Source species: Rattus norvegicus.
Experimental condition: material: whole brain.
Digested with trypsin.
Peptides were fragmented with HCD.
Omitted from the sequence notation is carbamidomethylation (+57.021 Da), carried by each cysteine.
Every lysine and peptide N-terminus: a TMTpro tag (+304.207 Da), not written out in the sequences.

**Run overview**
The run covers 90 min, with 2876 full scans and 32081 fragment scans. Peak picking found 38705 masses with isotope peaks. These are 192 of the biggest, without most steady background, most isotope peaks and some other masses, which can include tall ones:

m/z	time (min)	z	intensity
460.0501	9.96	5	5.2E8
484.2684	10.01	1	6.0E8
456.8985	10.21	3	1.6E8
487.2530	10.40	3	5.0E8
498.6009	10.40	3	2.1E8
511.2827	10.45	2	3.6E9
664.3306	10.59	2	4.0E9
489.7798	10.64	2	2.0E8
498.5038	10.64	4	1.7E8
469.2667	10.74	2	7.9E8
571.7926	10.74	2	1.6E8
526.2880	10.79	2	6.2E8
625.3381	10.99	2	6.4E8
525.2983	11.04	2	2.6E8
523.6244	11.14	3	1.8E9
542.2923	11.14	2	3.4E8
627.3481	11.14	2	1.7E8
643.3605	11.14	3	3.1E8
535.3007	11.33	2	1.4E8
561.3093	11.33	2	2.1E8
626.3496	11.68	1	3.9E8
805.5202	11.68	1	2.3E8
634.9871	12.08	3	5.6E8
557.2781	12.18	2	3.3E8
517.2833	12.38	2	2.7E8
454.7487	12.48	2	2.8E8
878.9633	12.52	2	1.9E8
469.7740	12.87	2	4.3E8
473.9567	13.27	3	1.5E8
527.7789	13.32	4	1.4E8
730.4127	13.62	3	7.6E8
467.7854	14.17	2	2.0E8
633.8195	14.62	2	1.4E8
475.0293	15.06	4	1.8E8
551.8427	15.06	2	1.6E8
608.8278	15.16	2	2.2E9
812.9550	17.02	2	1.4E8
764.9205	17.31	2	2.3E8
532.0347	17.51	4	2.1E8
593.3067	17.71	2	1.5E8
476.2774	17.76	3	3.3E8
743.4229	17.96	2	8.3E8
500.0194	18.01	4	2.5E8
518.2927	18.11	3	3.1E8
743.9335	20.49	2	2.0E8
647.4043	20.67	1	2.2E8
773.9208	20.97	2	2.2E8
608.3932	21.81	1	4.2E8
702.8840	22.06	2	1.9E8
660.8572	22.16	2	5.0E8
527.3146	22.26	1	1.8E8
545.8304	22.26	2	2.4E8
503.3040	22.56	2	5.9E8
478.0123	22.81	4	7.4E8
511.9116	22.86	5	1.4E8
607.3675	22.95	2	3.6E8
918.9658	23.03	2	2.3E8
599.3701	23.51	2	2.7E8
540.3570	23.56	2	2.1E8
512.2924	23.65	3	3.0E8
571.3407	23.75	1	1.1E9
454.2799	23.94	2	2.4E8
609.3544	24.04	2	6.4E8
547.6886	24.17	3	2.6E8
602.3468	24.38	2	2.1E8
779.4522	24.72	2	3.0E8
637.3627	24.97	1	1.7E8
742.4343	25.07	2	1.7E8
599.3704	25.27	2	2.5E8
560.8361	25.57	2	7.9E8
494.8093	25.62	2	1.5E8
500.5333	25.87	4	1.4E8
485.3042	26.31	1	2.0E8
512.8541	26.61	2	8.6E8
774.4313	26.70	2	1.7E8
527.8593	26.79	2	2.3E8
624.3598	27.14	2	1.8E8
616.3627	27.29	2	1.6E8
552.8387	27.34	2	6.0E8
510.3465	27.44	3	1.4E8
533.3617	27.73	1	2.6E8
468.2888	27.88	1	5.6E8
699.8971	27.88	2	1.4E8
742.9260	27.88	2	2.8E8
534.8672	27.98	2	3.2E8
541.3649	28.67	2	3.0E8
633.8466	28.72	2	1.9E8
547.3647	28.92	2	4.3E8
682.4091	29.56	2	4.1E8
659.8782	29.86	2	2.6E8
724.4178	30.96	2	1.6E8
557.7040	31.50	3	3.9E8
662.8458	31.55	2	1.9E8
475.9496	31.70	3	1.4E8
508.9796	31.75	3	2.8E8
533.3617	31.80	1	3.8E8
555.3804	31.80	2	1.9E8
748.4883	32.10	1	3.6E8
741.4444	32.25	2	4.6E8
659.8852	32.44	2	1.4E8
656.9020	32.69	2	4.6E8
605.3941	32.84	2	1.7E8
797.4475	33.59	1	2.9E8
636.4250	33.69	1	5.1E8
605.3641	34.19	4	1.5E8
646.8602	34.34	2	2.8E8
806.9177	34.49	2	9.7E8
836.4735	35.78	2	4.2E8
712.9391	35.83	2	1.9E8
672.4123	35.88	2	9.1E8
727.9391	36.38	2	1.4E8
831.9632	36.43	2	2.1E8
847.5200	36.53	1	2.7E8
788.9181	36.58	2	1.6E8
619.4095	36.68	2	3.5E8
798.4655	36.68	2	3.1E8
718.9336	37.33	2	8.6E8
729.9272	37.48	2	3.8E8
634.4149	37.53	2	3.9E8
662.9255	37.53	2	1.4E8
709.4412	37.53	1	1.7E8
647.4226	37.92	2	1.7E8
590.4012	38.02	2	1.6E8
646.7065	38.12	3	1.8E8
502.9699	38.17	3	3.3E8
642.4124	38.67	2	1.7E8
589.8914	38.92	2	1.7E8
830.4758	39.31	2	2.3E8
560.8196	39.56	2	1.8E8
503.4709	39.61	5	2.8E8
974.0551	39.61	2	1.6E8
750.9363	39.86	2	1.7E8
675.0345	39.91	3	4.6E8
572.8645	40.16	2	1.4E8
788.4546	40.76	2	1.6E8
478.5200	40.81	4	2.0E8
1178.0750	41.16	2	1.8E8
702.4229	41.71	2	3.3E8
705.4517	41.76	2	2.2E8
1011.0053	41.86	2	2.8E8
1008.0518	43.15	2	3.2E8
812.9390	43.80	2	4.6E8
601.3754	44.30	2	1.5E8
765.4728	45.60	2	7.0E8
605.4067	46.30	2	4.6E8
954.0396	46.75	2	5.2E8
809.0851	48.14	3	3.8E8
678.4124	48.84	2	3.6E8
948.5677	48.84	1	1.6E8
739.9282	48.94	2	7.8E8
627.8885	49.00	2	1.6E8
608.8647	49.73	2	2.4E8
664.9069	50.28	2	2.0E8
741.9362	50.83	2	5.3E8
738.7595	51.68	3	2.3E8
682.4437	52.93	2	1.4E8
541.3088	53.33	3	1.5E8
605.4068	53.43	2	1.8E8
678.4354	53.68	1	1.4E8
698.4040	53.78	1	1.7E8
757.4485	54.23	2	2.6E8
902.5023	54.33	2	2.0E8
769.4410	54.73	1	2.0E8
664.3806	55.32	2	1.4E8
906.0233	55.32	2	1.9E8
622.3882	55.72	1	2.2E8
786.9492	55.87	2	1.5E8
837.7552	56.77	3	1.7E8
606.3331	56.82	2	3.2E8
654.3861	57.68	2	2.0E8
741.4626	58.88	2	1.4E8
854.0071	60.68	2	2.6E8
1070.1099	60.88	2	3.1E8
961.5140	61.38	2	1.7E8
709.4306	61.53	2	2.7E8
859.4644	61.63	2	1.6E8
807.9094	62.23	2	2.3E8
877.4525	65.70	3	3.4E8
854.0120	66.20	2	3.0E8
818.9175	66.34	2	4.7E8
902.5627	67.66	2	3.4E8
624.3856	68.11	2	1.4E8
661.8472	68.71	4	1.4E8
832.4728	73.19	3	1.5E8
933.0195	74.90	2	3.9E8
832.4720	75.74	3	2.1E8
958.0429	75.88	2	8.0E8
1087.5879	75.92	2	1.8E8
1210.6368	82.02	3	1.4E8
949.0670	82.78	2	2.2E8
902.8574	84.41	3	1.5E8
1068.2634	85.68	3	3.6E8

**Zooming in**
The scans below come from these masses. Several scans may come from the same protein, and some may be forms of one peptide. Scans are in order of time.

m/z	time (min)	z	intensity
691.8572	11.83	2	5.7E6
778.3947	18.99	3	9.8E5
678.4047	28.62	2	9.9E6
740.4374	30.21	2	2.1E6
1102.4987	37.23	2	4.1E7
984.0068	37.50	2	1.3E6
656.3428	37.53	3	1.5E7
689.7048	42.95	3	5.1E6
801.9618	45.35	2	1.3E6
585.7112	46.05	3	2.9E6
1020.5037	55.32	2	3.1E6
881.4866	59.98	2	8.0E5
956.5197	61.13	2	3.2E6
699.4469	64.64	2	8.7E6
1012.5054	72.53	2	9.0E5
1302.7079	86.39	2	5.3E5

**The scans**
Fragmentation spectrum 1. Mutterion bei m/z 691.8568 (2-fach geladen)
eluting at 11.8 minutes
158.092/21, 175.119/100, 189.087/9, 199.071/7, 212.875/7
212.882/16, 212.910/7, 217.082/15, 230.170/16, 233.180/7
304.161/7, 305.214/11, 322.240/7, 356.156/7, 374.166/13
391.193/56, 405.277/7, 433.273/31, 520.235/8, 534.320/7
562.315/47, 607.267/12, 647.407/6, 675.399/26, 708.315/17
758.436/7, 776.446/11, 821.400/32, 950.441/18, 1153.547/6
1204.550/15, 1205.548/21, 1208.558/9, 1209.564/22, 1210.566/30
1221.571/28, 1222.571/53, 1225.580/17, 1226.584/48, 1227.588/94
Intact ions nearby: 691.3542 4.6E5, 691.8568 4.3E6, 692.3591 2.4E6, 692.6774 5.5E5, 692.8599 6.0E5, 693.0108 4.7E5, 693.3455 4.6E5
Assignment: QELTSESER (confidence 0.99)
From: Adenylate kinase 5 (Ak5, A0A8I6GL77)
Fragment matches:
- 158.092: y1-NH3+
- 175.119: y1+
- 189.087: int(TS)
- 199.071: int(SE-H2O)
- 217.082: int(SE)
- 304.161: y2+
- 305.214: cleaved tag
- 374.166: y3-NH3+
- 391.193: y3+
- 405.277: a1+
- 433.273: b1+
- 520.235: y4+
- 534.320: a2+
- 562.315: b2+
- 607.267: y5+
- 647.407: a3+
- 675.399: b3+
- 708.315: y6+
- 758.436: b4-H2O+
- 776.446: b4+
- 821.400: y7+
- 950.441: y8+

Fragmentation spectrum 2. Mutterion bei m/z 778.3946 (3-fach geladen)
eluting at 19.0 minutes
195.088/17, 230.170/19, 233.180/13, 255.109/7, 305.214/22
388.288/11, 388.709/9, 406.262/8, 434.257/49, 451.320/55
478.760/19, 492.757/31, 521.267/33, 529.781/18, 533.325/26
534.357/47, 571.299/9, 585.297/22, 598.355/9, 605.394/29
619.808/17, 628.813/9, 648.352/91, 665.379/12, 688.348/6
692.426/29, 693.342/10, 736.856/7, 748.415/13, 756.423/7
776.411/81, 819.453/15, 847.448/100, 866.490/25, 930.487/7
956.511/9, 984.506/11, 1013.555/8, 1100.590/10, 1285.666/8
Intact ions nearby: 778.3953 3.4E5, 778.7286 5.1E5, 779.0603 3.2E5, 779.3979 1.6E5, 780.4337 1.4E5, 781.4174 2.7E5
Assignment: EVDQAHGQSFSSSAM(+15.99)K (confidence 0.99)
From: Transmembrane protein 201 (Tmem201, D3ZBW3)
Fragment matches:
- 195.088: int(HG)
- 305.214: cleaved tag
- 406.262: a1+
- 434.257: b1+
- 451.320: y1+
- 492.757: b6++
- 521.267: b7++
- 533.325: b2+
- 534.357: y2-CH4SO+
- 585.297: b8++
- 598.355: y2+
- 605.394: y3-CH4SO+
- 619.808: b9-H2O++
- 628.813: b9++
- 648.352: b3+
- 692.426: y4-CH4SO+
- 693.342: b10-H2O++
- 736.856: b11-H2O++
- 748.415: a4+
- 756.423: y4+
- 776.411: b4+
- 819.453: a5+
- 847.448: b5+
- 866.490: y6-CH4SO+
- 930.487: y6+
- 956.511: a6+
- 984.506: b6+
- 1013.555: y7-CH4SO+
- 1100.590: y8-CH4SO+
- 1285.666: y10-CH4SO+

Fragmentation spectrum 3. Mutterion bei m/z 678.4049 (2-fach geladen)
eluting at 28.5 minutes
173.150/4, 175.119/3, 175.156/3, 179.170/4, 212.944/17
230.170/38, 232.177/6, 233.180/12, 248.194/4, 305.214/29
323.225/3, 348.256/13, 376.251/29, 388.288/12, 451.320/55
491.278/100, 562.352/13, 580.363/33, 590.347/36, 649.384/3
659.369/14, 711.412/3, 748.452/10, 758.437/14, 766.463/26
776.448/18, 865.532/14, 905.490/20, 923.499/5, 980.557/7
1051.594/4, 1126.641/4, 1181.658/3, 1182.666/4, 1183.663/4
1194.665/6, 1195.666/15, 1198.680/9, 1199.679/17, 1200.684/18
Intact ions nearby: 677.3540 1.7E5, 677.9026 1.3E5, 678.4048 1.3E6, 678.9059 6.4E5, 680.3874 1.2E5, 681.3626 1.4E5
Assignment: ADVSVEK (confidence 0.95)
From: Calmodulin-regulated spectrin-associated protein 2 (Camsap2, D4AEC2)
Fragment matches:
- 305.214: cleaved tag
- 348.256: a1+
- 376.251: b1+
- 451.320: y1+
- 491.278: b2+
- 562.352: a3+
- 580.363: y2+
- 590.347: b3+
- 659.369: b4-H2O+
- 748.452: y4-H2O+
- 758.437: b5-H2O+
- 766.463: y4+
- 776.448: b5+
- 865.532: y5+
- 905.490: b6+
- 980.557: y6+

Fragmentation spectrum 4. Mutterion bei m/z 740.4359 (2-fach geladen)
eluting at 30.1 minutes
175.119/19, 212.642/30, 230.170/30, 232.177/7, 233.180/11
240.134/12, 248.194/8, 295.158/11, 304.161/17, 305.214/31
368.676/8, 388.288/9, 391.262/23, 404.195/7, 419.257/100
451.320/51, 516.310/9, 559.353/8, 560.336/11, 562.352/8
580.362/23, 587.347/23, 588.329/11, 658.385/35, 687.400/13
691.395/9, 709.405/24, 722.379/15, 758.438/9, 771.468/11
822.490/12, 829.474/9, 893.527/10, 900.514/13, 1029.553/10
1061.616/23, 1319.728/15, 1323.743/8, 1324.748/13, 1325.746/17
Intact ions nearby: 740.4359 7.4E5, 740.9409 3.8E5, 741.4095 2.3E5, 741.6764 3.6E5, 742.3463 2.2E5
Assignment: NPAAIEEK (confidence 0.99)
From: Cadherin 10 (Cdh10, F1LR98)
Fragment matches:
- 240.134: int(PAA)
- 305.214: cleaved tag
- 391.262: a1+
- 419.257: b1+
- 451.320: y1+
- 516.310: b2+
- 559.353: a3+
- 562.352: y2-H2O+
- 580.362: y2+
- 587.347: b3+
- 658.385: b4+
- 691.395: y3-H2O+
- 709.405: y3+
- 771.468: b5+
- 822.490: y4+
- 893.527: y5+
- 900.514: b6+
- 1029.553: b7+
- 1061.616: y7+

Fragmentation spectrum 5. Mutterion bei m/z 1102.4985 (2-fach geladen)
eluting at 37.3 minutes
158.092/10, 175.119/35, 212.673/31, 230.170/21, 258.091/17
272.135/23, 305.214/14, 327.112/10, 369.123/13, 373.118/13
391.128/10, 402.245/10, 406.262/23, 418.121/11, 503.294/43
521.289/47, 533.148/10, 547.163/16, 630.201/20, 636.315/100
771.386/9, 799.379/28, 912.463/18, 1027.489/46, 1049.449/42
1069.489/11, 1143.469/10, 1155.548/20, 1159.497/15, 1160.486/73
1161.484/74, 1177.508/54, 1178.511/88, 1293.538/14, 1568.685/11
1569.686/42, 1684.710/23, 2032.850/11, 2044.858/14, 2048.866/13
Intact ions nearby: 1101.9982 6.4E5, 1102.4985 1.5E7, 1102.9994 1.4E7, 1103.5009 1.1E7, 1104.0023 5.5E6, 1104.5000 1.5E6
Assignment: TDDYLDQPCCETINR (confidence 0.99)
From: Rab GDP dissociation inhibitor beta (Gdi2, P50399)
Fragment matches:
- 158.092: y1-NH3+
- 175.119: y1+
- 258.091: int(PC)
- 272.135: y2-NH3+
- 305.214: cleaved tag
- 373.118: int(CET-H2O)
- 391.128: int(CET)
- 402.245: y3+
- 406.262: b1+
- 418.121: int(PCC)
- 503.294: y4+
- 521.289: b2+
- 547.163: int(PCCE)
- 636.315: b3+
- 771.386: a4+
- 799.379: b4+
- 912.463: b5+
- 1027.489: b6+
- 1049.449: y8+
- 1155.548: b7+
- 1159.497: y9-H2O+
- 1160.486: y9-NH3+
- 1161.484: y9-NH3+ M+1
- 1177.508: y9+
- 1568.685: y12+

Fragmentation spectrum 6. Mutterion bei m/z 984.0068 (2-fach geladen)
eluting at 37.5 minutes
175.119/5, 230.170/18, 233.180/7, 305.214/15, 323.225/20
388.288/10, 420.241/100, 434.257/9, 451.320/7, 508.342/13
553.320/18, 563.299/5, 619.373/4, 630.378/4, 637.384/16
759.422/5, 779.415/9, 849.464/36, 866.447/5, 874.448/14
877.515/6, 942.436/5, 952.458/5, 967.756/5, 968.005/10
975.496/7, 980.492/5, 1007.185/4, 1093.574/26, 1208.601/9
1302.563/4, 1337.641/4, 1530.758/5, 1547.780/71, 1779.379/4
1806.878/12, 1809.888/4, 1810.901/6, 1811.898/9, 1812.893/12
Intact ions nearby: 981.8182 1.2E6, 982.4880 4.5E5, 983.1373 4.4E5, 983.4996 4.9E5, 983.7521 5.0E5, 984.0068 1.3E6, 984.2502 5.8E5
Assignment: DPIEDINSPEHIQR (confidence 0.99)
From: Gamma-aminobutyric acid type B receptor subunit 2 (Gabbr2, O88871)
Fragment matches:
- 175.119: y1+
- 305.214: cleaved tag
- 420.241: b1+
- 553.320: y4+
- 630.378: b3+
- 759.422: b4+
- 779.415: y6+
- 866.447: y7+
- 874.448: b5+
- 975.496: p-NH3++
- 980.492: y8+
- 1093.574: y9+
- 1208.601: y10+
- 1337.641: y11+
- 1530.758: y13-NH3+
- 1547.780: y13+

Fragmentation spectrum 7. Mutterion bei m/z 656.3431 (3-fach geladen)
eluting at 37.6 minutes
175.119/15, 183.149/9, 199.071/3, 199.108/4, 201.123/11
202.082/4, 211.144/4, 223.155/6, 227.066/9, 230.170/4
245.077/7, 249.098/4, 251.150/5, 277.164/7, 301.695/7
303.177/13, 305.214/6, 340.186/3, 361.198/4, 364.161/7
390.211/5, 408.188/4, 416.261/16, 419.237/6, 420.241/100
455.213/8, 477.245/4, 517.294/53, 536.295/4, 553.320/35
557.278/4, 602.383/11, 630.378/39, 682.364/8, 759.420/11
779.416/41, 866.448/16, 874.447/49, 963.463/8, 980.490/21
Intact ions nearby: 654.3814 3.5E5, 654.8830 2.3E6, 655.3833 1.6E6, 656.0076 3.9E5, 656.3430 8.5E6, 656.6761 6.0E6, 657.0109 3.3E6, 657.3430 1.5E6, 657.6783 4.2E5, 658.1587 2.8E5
Same neutral mass as scan 6, in a different charge state and at about the same time. Shared peaks include scan 6's b3+, b4+, b5+, y1+, y4+, y6+, y7+ and y8+.
Assignment: DPIEDINSPEHIQR (confidence 0.99)
From: Gamma-aminobutyric acid type B receptor subunit 2 (Gabbr2, O88871)
Fragment matches:
- 175.119: y1+
- 183.149: int(PI-CO)
- 202.082: int(NS)
- 211.144: int(PI)
- 223.155: int(HI-CO)
- 227.066: int(ED-H2O)
- 245.077: int(ED)
- 251.150: int(HI)
- 277.164: y4++
- 303.177: y2+
- 305.214: cleaved tag
- 340.186: int(PIE)
- 364.161: int(PEH)
- 390.211: y6++
- 416.261: y3+
- 420.241: b1+
- 455.213: int(PIED)
- 477.245: int(PEHI)
- 517.294: b2+
- 536.295: y4-NH3+
- 553.320: y4+
- 602.383: a3+
- 630.378: b3+
- 682.364: y5+
- 759.420: b4+
- 779.416: y6+
- 866.448: y7+
- 874.447: b5+
- 963.463: y8-NH3+
- 980.490: y8+

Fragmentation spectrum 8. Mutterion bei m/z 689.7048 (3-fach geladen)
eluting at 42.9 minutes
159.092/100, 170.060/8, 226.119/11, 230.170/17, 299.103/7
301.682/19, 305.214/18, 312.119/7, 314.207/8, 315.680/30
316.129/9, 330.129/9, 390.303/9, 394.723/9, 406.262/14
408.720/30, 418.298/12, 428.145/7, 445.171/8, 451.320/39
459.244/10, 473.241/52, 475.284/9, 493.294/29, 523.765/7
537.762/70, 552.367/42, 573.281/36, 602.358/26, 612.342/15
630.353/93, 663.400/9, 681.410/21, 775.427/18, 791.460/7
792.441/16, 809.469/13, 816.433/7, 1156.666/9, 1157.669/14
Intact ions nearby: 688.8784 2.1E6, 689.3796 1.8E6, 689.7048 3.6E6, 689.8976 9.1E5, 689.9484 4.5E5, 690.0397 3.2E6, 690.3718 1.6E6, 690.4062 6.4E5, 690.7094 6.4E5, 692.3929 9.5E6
Assignment: TSHWEEAIQETK (confidence 0.99)
From: N-acylneuraminate-9-phosphatase (Nanp, Q5M969)
Fragment matches:
- 159.092: imm. W
- 305.214: cleaved tag
- 312.119: int(EEA-H2O)
- 315.680: b3++
- 316.129: int(WE)
- 330.129: int(EEA)
- 406.262: b1+
- 408.720: b4++
- 445.171: int(WEE)
- 451.320: y1+
- 473.241: b5++
- 475.284: b2-H2O+
- 493.294: b2+
- 537.762: b6++
- 552.367: y2+
- 573.281: b7++
- 602.358: a3+
- 612.342: b3-H2O+
- 630.353: b3+
- 663.400: y3-H2O+
- 681.410: y3+
- 791.460: y4-H2O+
- 792.441: y4-NH3+
- 809.469: y4+
- 816.433: b4+

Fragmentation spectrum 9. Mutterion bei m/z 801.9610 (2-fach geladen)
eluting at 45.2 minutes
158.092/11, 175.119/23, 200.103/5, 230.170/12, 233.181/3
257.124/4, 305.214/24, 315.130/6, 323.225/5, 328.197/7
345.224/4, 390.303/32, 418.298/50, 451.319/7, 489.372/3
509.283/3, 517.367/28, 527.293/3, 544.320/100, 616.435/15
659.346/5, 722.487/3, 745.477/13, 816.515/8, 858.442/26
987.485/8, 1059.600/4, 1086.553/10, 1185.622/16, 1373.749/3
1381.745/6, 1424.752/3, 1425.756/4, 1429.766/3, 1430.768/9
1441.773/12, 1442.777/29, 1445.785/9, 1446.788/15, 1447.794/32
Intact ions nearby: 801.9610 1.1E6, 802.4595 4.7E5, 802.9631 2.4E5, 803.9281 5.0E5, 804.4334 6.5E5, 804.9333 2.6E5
Assignment: IVVEAQDAQGLR (confidence 0.99)
From: Cadherin-5 (Cdh5, F1M7E5)
Fragment matches:
- 158.092: y1-NH3+
- 175.119: y1+
- 200.103: int(AQ)
- 257.124: int(AQG)
- 305.214: cleaved tag
- 315.130: int(AQD)
- 328.197: y3-NH3+
- 345.224: y3+
- 390.303: a1+
- 418.298: b1+
- 489.372: a2+
- 517.367: b2+
- 527.293: y5-NH3+
- 544.320: y5+
- 616.435: b3+
- 659.346: y6+
- 745.477: b4+
- 816.515: b5+
- 858.442: y8+
- 987.485: y9+
- 1059.600: b7+
- 1086.553: y10+
- 1185.622: y11+

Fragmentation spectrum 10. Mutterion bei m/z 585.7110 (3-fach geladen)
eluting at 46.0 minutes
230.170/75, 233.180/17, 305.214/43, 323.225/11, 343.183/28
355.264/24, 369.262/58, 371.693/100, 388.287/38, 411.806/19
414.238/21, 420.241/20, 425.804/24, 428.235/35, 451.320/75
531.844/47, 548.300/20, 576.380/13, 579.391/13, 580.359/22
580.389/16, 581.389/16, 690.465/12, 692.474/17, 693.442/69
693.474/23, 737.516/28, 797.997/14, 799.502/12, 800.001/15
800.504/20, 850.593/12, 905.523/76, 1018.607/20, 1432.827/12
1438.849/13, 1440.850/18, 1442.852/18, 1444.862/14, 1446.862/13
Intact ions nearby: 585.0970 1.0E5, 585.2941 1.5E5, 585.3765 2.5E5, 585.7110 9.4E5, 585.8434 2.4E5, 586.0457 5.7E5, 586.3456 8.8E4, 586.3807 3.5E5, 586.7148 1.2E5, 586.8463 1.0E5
Assignment: KLPDLEK (confidence 0.98)
From: Golgi-resident adenosine 3',5'-bisphosphate 3'-phosphatase (Bpnt2, D4AD37)
Fragment matches:
- 305.214: cleaved tag
- 369.262: b1++
- 425.804: b2++
- 451.320: y1+
- 531.844: b4++
- 580.359: y2+
- 693.442: y3+
- 737.516: b1+
- 850.593: b2+
- 905.523: y5+
- 1018.607: y6+

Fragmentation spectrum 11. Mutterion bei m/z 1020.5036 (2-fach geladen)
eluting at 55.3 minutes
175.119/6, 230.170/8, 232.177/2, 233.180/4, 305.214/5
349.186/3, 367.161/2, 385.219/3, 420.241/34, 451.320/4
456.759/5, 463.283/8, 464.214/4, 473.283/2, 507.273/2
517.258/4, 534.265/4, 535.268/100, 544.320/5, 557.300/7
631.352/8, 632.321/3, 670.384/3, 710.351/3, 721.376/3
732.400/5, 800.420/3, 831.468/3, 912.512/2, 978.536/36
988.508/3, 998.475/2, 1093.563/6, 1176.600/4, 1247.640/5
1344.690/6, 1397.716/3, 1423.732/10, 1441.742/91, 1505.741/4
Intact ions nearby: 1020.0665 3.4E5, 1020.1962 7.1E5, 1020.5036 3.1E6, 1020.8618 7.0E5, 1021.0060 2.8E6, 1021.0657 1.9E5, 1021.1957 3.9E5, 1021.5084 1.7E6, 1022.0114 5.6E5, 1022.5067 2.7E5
Assignment: DDPPAM(+15.99)DFVTSAANLR (confidence 0.99)
From: SUMO-activating enzyme subunit 2 (Uba2, B1WC32)
Fragment matches:
- 175.119: y1+
- 305.214: cleaved tag
- 385.219: y3-NH3+
- 420.241: b1+
- 473.283: y4+
- 507.273: a2+
- 517.258: b2-H2O+
- 535.268: b2+
- 544.320: y5+
- 631.352: y6+
- 632.321: b3+
- 732.400: y7+
- 831.468: y8+
- 978.536: y9+
- 988.508: p-CH4SO++
- 998.475: b7-CH4SO+
- 1093.563: y10+
- 1176.600: y11-CH4SO+
- 1247.640: y12-CH4SO+
- 1344.690: y13-CH4SO+
- 1441.742: y14-CH4SO+
- 1505.741: y14+

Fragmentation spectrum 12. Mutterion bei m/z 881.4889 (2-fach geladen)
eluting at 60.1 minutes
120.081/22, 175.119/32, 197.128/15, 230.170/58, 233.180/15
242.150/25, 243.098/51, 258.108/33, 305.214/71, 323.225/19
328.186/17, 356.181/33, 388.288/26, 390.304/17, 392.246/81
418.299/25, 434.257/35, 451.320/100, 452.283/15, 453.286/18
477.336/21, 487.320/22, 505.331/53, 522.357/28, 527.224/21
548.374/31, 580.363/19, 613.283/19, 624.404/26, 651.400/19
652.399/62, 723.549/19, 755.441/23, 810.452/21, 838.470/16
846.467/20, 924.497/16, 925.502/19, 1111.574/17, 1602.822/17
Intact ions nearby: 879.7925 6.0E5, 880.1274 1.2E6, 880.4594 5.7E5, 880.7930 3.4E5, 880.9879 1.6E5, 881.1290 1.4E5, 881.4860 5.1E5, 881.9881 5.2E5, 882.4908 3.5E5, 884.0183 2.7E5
Assignment: SLFWSGEEAK (confidence 0.99)
From: G-protein coupled receptor-associated sorting protein 1 (Gprasp1, Q920R4)
Fragment matches:
- 120.081: imm. F
- 305.214: cleaved tag
- 392.246: b1+
- 451.320: y1+
- 477.336: a2+
- 487.320: b2-H2O+
- 505.331: b2+
- 522.357: y2+
- 624.404: a3+
- 651.400: y3+
- 652.399: b3+
- 924.497: y6+
- 925.502: b5+
- 1111.574: b7+

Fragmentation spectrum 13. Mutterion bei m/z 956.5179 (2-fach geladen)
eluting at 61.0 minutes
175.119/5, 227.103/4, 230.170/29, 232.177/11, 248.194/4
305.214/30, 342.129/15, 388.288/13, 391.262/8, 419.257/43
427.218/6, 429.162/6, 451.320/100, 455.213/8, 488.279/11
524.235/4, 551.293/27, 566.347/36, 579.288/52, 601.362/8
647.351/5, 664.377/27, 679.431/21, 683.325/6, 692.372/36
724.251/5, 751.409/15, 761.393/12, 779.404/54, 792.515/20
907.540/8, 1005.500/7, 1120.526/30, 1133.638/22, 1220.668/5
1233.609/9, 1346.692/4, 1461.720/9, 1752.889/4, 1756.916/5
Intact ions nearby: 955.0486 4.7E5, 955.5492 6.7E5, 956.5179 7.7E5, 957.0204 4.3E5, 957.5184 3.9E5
Assignment: NCLSPEDIIDK (confidence 0.99)
From: Trafficking protein particle complex subunit 9 (Trappc9, E9PU02)
Fragment matches:
- 227.103: int(PE)
- 305.214: cleaved tag
- 342.129: int(PED)
- 391.262: a1+
- 419.257: b1+
- 427.218: int(LSPE)
- 429.162: int(SPED)
- 451.320: y1+
- 455.213: int(PEDI)
- 551.293: a2+
- 566.347: y2+
- 579.288: b2+
- 664.377: a3+
- 679.431: y3+
- 683.325: int(PEDIID)
- 692.372: b3+
- 751.409: a4+
- 761.393: b4-H2O+
- 779.404: b4+
- 792.515: y4+
- 907.540: y5+
- 1005.500: b6+
- 1120.526: b7+
- 1133.638: y7+
- 1220.668: y8+
- 1233.609: b8+
- 1346.692: b9+
- 1461.720: b10+

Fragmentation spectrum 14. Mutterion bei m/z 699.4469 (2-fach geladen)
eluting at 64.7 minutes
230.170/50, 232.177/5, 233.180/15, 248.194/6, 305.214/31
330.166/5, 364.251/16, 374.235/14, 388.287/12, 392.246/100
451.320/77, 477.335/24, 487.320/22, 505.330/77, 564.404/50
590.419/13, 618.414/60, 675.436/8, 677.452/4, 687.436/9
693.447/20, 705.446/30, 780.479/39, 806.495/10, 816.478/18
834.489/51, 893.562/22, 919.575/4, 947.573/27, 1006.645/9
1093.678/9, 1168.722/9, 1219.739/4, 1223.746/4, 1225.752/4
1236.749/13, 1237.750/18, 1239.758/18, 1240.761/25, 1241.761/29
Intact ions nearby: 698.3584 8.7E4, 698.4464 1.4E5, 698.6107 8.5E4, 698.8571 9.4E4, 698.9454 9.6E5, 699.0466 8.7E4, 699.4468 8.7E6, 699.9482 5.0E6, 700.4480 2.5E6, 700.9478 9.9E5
Assignment: SILSELK (confidence 0.50); or SLLSELK (confidence 0.50)
I/L variants: identical fragment masses.
From: Xaa-Pro aminopeptidase 1 (Xpnpep1, O54975) (or a close relative)
Fragment matches for the first candidate:
- 305.214: cleaved tag
- 330.166: int(LSE)
- 364.251: a1+
- 392.246: b1+
- 451.320: y1+
- 477.335: a2+
- 487.320: b2-H2O+
- 505.330: b2+
- 564.404: y2+
- 590.419: a3+
- 618.414: b3+
- 675.436: y3-H2O+
- 677.452: a4+
- 687.436: b4-H2O+
- 693.447: y3+
- 705.446: b4+
- 780.479: y4+
- 806.495: a5+
- 816.478: b5-H2O+
- 834.489: b5+
- 893.562: y5+
- 919.575: a6+
- 947.573: b6+
- 1006.645: y6+

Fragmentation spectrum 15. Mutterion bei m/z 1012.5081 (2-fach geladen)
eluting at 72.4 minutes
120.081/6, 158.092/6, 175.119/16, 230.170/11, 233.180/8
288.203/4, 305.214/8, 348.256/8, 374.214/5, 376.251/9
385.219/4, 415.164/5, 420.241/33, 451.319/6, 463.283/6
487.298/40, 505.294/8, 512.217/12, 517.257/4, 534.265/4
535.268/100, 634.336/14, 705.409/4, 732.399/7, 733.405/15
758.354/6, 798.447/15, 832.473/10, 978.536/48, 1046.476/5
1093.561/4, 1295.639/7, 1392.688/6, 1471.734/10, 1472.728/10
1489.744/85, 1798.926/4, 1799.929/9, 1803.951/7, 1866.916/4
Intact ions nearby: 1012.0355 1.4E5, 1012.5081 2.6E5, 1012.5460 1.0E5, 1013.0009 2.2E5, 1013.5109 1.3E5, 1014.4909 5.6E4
Against scan 11, the neutral mass is about 15.99 Da lighter. The peaks in common include scan 11's b1+, b2+, y1+, y7+, y9+ and y10+. Shifted by that mass: scan 11's y14+ to 1489.744.
Assignment: DDPPAMDFVTSAANLR (confidence 0.99)
From: SUMO-activating enzyme subunit 2 (Uba2, B1WC32)
Fragment matches:
- 120.081: imm. F
- 158.092: y1-NH3+
- 175.119: y1+
- 288.203: y2+
- 305.214: cleaved tag
- 385.219: y3-NH3+
- 415.164: int(PAMD)
- 420.241: b1+
- 512.217: int(PPAMD)
- 517.257: b2-H2O+
- 535.268: b2+
- 732.399: y7+
- 978.536: y9+
- 1046.476: b7+
- 1093.561: y10+
- 1295.639: y12+
- 1392.688: y13+
- 1471.734: y14-H2O+
- 1472.728: y14-NH3+
- 1489.744: y14+

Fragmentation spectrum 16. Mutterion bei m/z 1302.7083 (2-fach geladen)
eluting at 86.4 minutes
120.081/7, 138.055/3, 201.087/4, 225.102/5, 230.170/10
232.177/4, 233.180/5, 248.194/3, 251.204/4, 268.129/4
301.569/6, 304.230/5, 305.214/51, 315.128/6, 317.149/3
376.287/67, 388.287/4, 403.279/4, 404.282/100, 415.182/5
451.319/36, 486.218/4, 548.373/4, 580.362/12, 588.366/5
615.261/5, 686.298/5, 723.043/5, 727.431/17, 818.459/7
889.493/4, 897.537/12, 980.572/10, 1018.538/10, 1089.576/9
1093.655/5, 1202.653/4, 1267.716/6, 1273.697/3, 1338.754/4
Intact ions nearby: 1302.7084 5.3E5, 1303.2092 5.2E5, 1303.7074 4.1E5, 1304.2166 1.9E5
Assignment: VPSTEAEALASSLM(+15.99)GLFEK (confidence 0.99)
From: Rab GDP dissociation inhibitor beta (Gdi2, P50399)
Fragment matches:
- 120.081: imm. F
- 201.087: int(EA)
- 305.214: cleaved tag
- 376.287: a1+
- 404.282: b1+
- 415.182: int(PSTE)
- 451.319: y1+
- 486.218: int(PSTEA)
- 580.362: y2+
- 588.366: b3+
- 615.261: int(PSTEAE)
- 727.431: y3+
- 818.459: b5+
- 889.493: b6+
- 897.537: y5+
- 980.572: y6-CH4SO+
- 1018.538: b7+
- 1089.576: b8+
- 1093.655: y7-CH4SO+
- 1202.653: b9+
- 1267.716: y9-CH4SO+
- 1273.697: b10+
- 1338.754: y10-CH4SO+

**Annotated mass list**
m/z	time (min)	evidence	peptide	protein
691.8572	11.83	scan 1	QELTSESER	Ak5
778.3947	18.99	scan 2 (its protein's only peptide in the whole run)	EVDQAHGQSFSSSAM(+15.99)K	Tmem201 (rests on one peptide)
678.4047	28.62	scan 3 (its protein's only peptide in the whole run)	ADVSVEK	Camsap2 (rests on one peptide)
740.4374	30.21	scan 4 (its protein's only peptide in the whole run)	NPAAIEEK	Cdh10 (rests on one peptide)
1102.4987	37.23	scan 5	TDDYLDQPCCETINR	Gdi2
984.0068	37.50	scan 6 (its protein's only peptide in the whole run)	DPIEDINSPEHIQR	Gabbr2 (rests on one peptide)
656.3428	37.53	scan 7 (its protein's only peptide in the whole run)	DPIEDINSPEHIQR	Gabbr2 (rests on one peptide)
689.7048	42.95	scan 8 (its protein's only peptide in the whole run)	TSHWEEAIQETK	Nanp (rests on one peptide)
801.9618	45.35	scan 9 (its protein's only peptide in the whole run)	IVVEAQDAQGLR	Cdh5 (rests on one peptide)
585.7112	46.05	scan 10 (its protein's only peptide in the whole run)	KLPDLEK	Bpnt2 (rests on one peptide)
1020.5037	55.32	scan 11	DDPPAM(+15.99)DFVTSAANLR	Uba2
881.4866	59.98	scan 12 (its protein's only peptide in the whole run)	SLFWSGEEAK	Gprasp1 (rests on one peptide)
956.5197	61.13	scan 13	NCLSPEDIIDK	Trappc9
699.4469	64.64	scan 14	SILSELK (I or L uncertain)	Xpnpep1 (or a close relative)
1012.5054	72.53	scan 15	DDPPAMDFVTSAANLR	Uba2
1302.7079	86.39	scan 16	VPSTEAEALASSLM(+15.99)GLFEK	Gdi2

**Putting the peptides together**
- Scans 5 and 16: 2 peptides of Rab GDP dissociation inhibitor beta (Gdi2, P50399). These scans cover residues 119-137 and 194-208 of its 445 residues.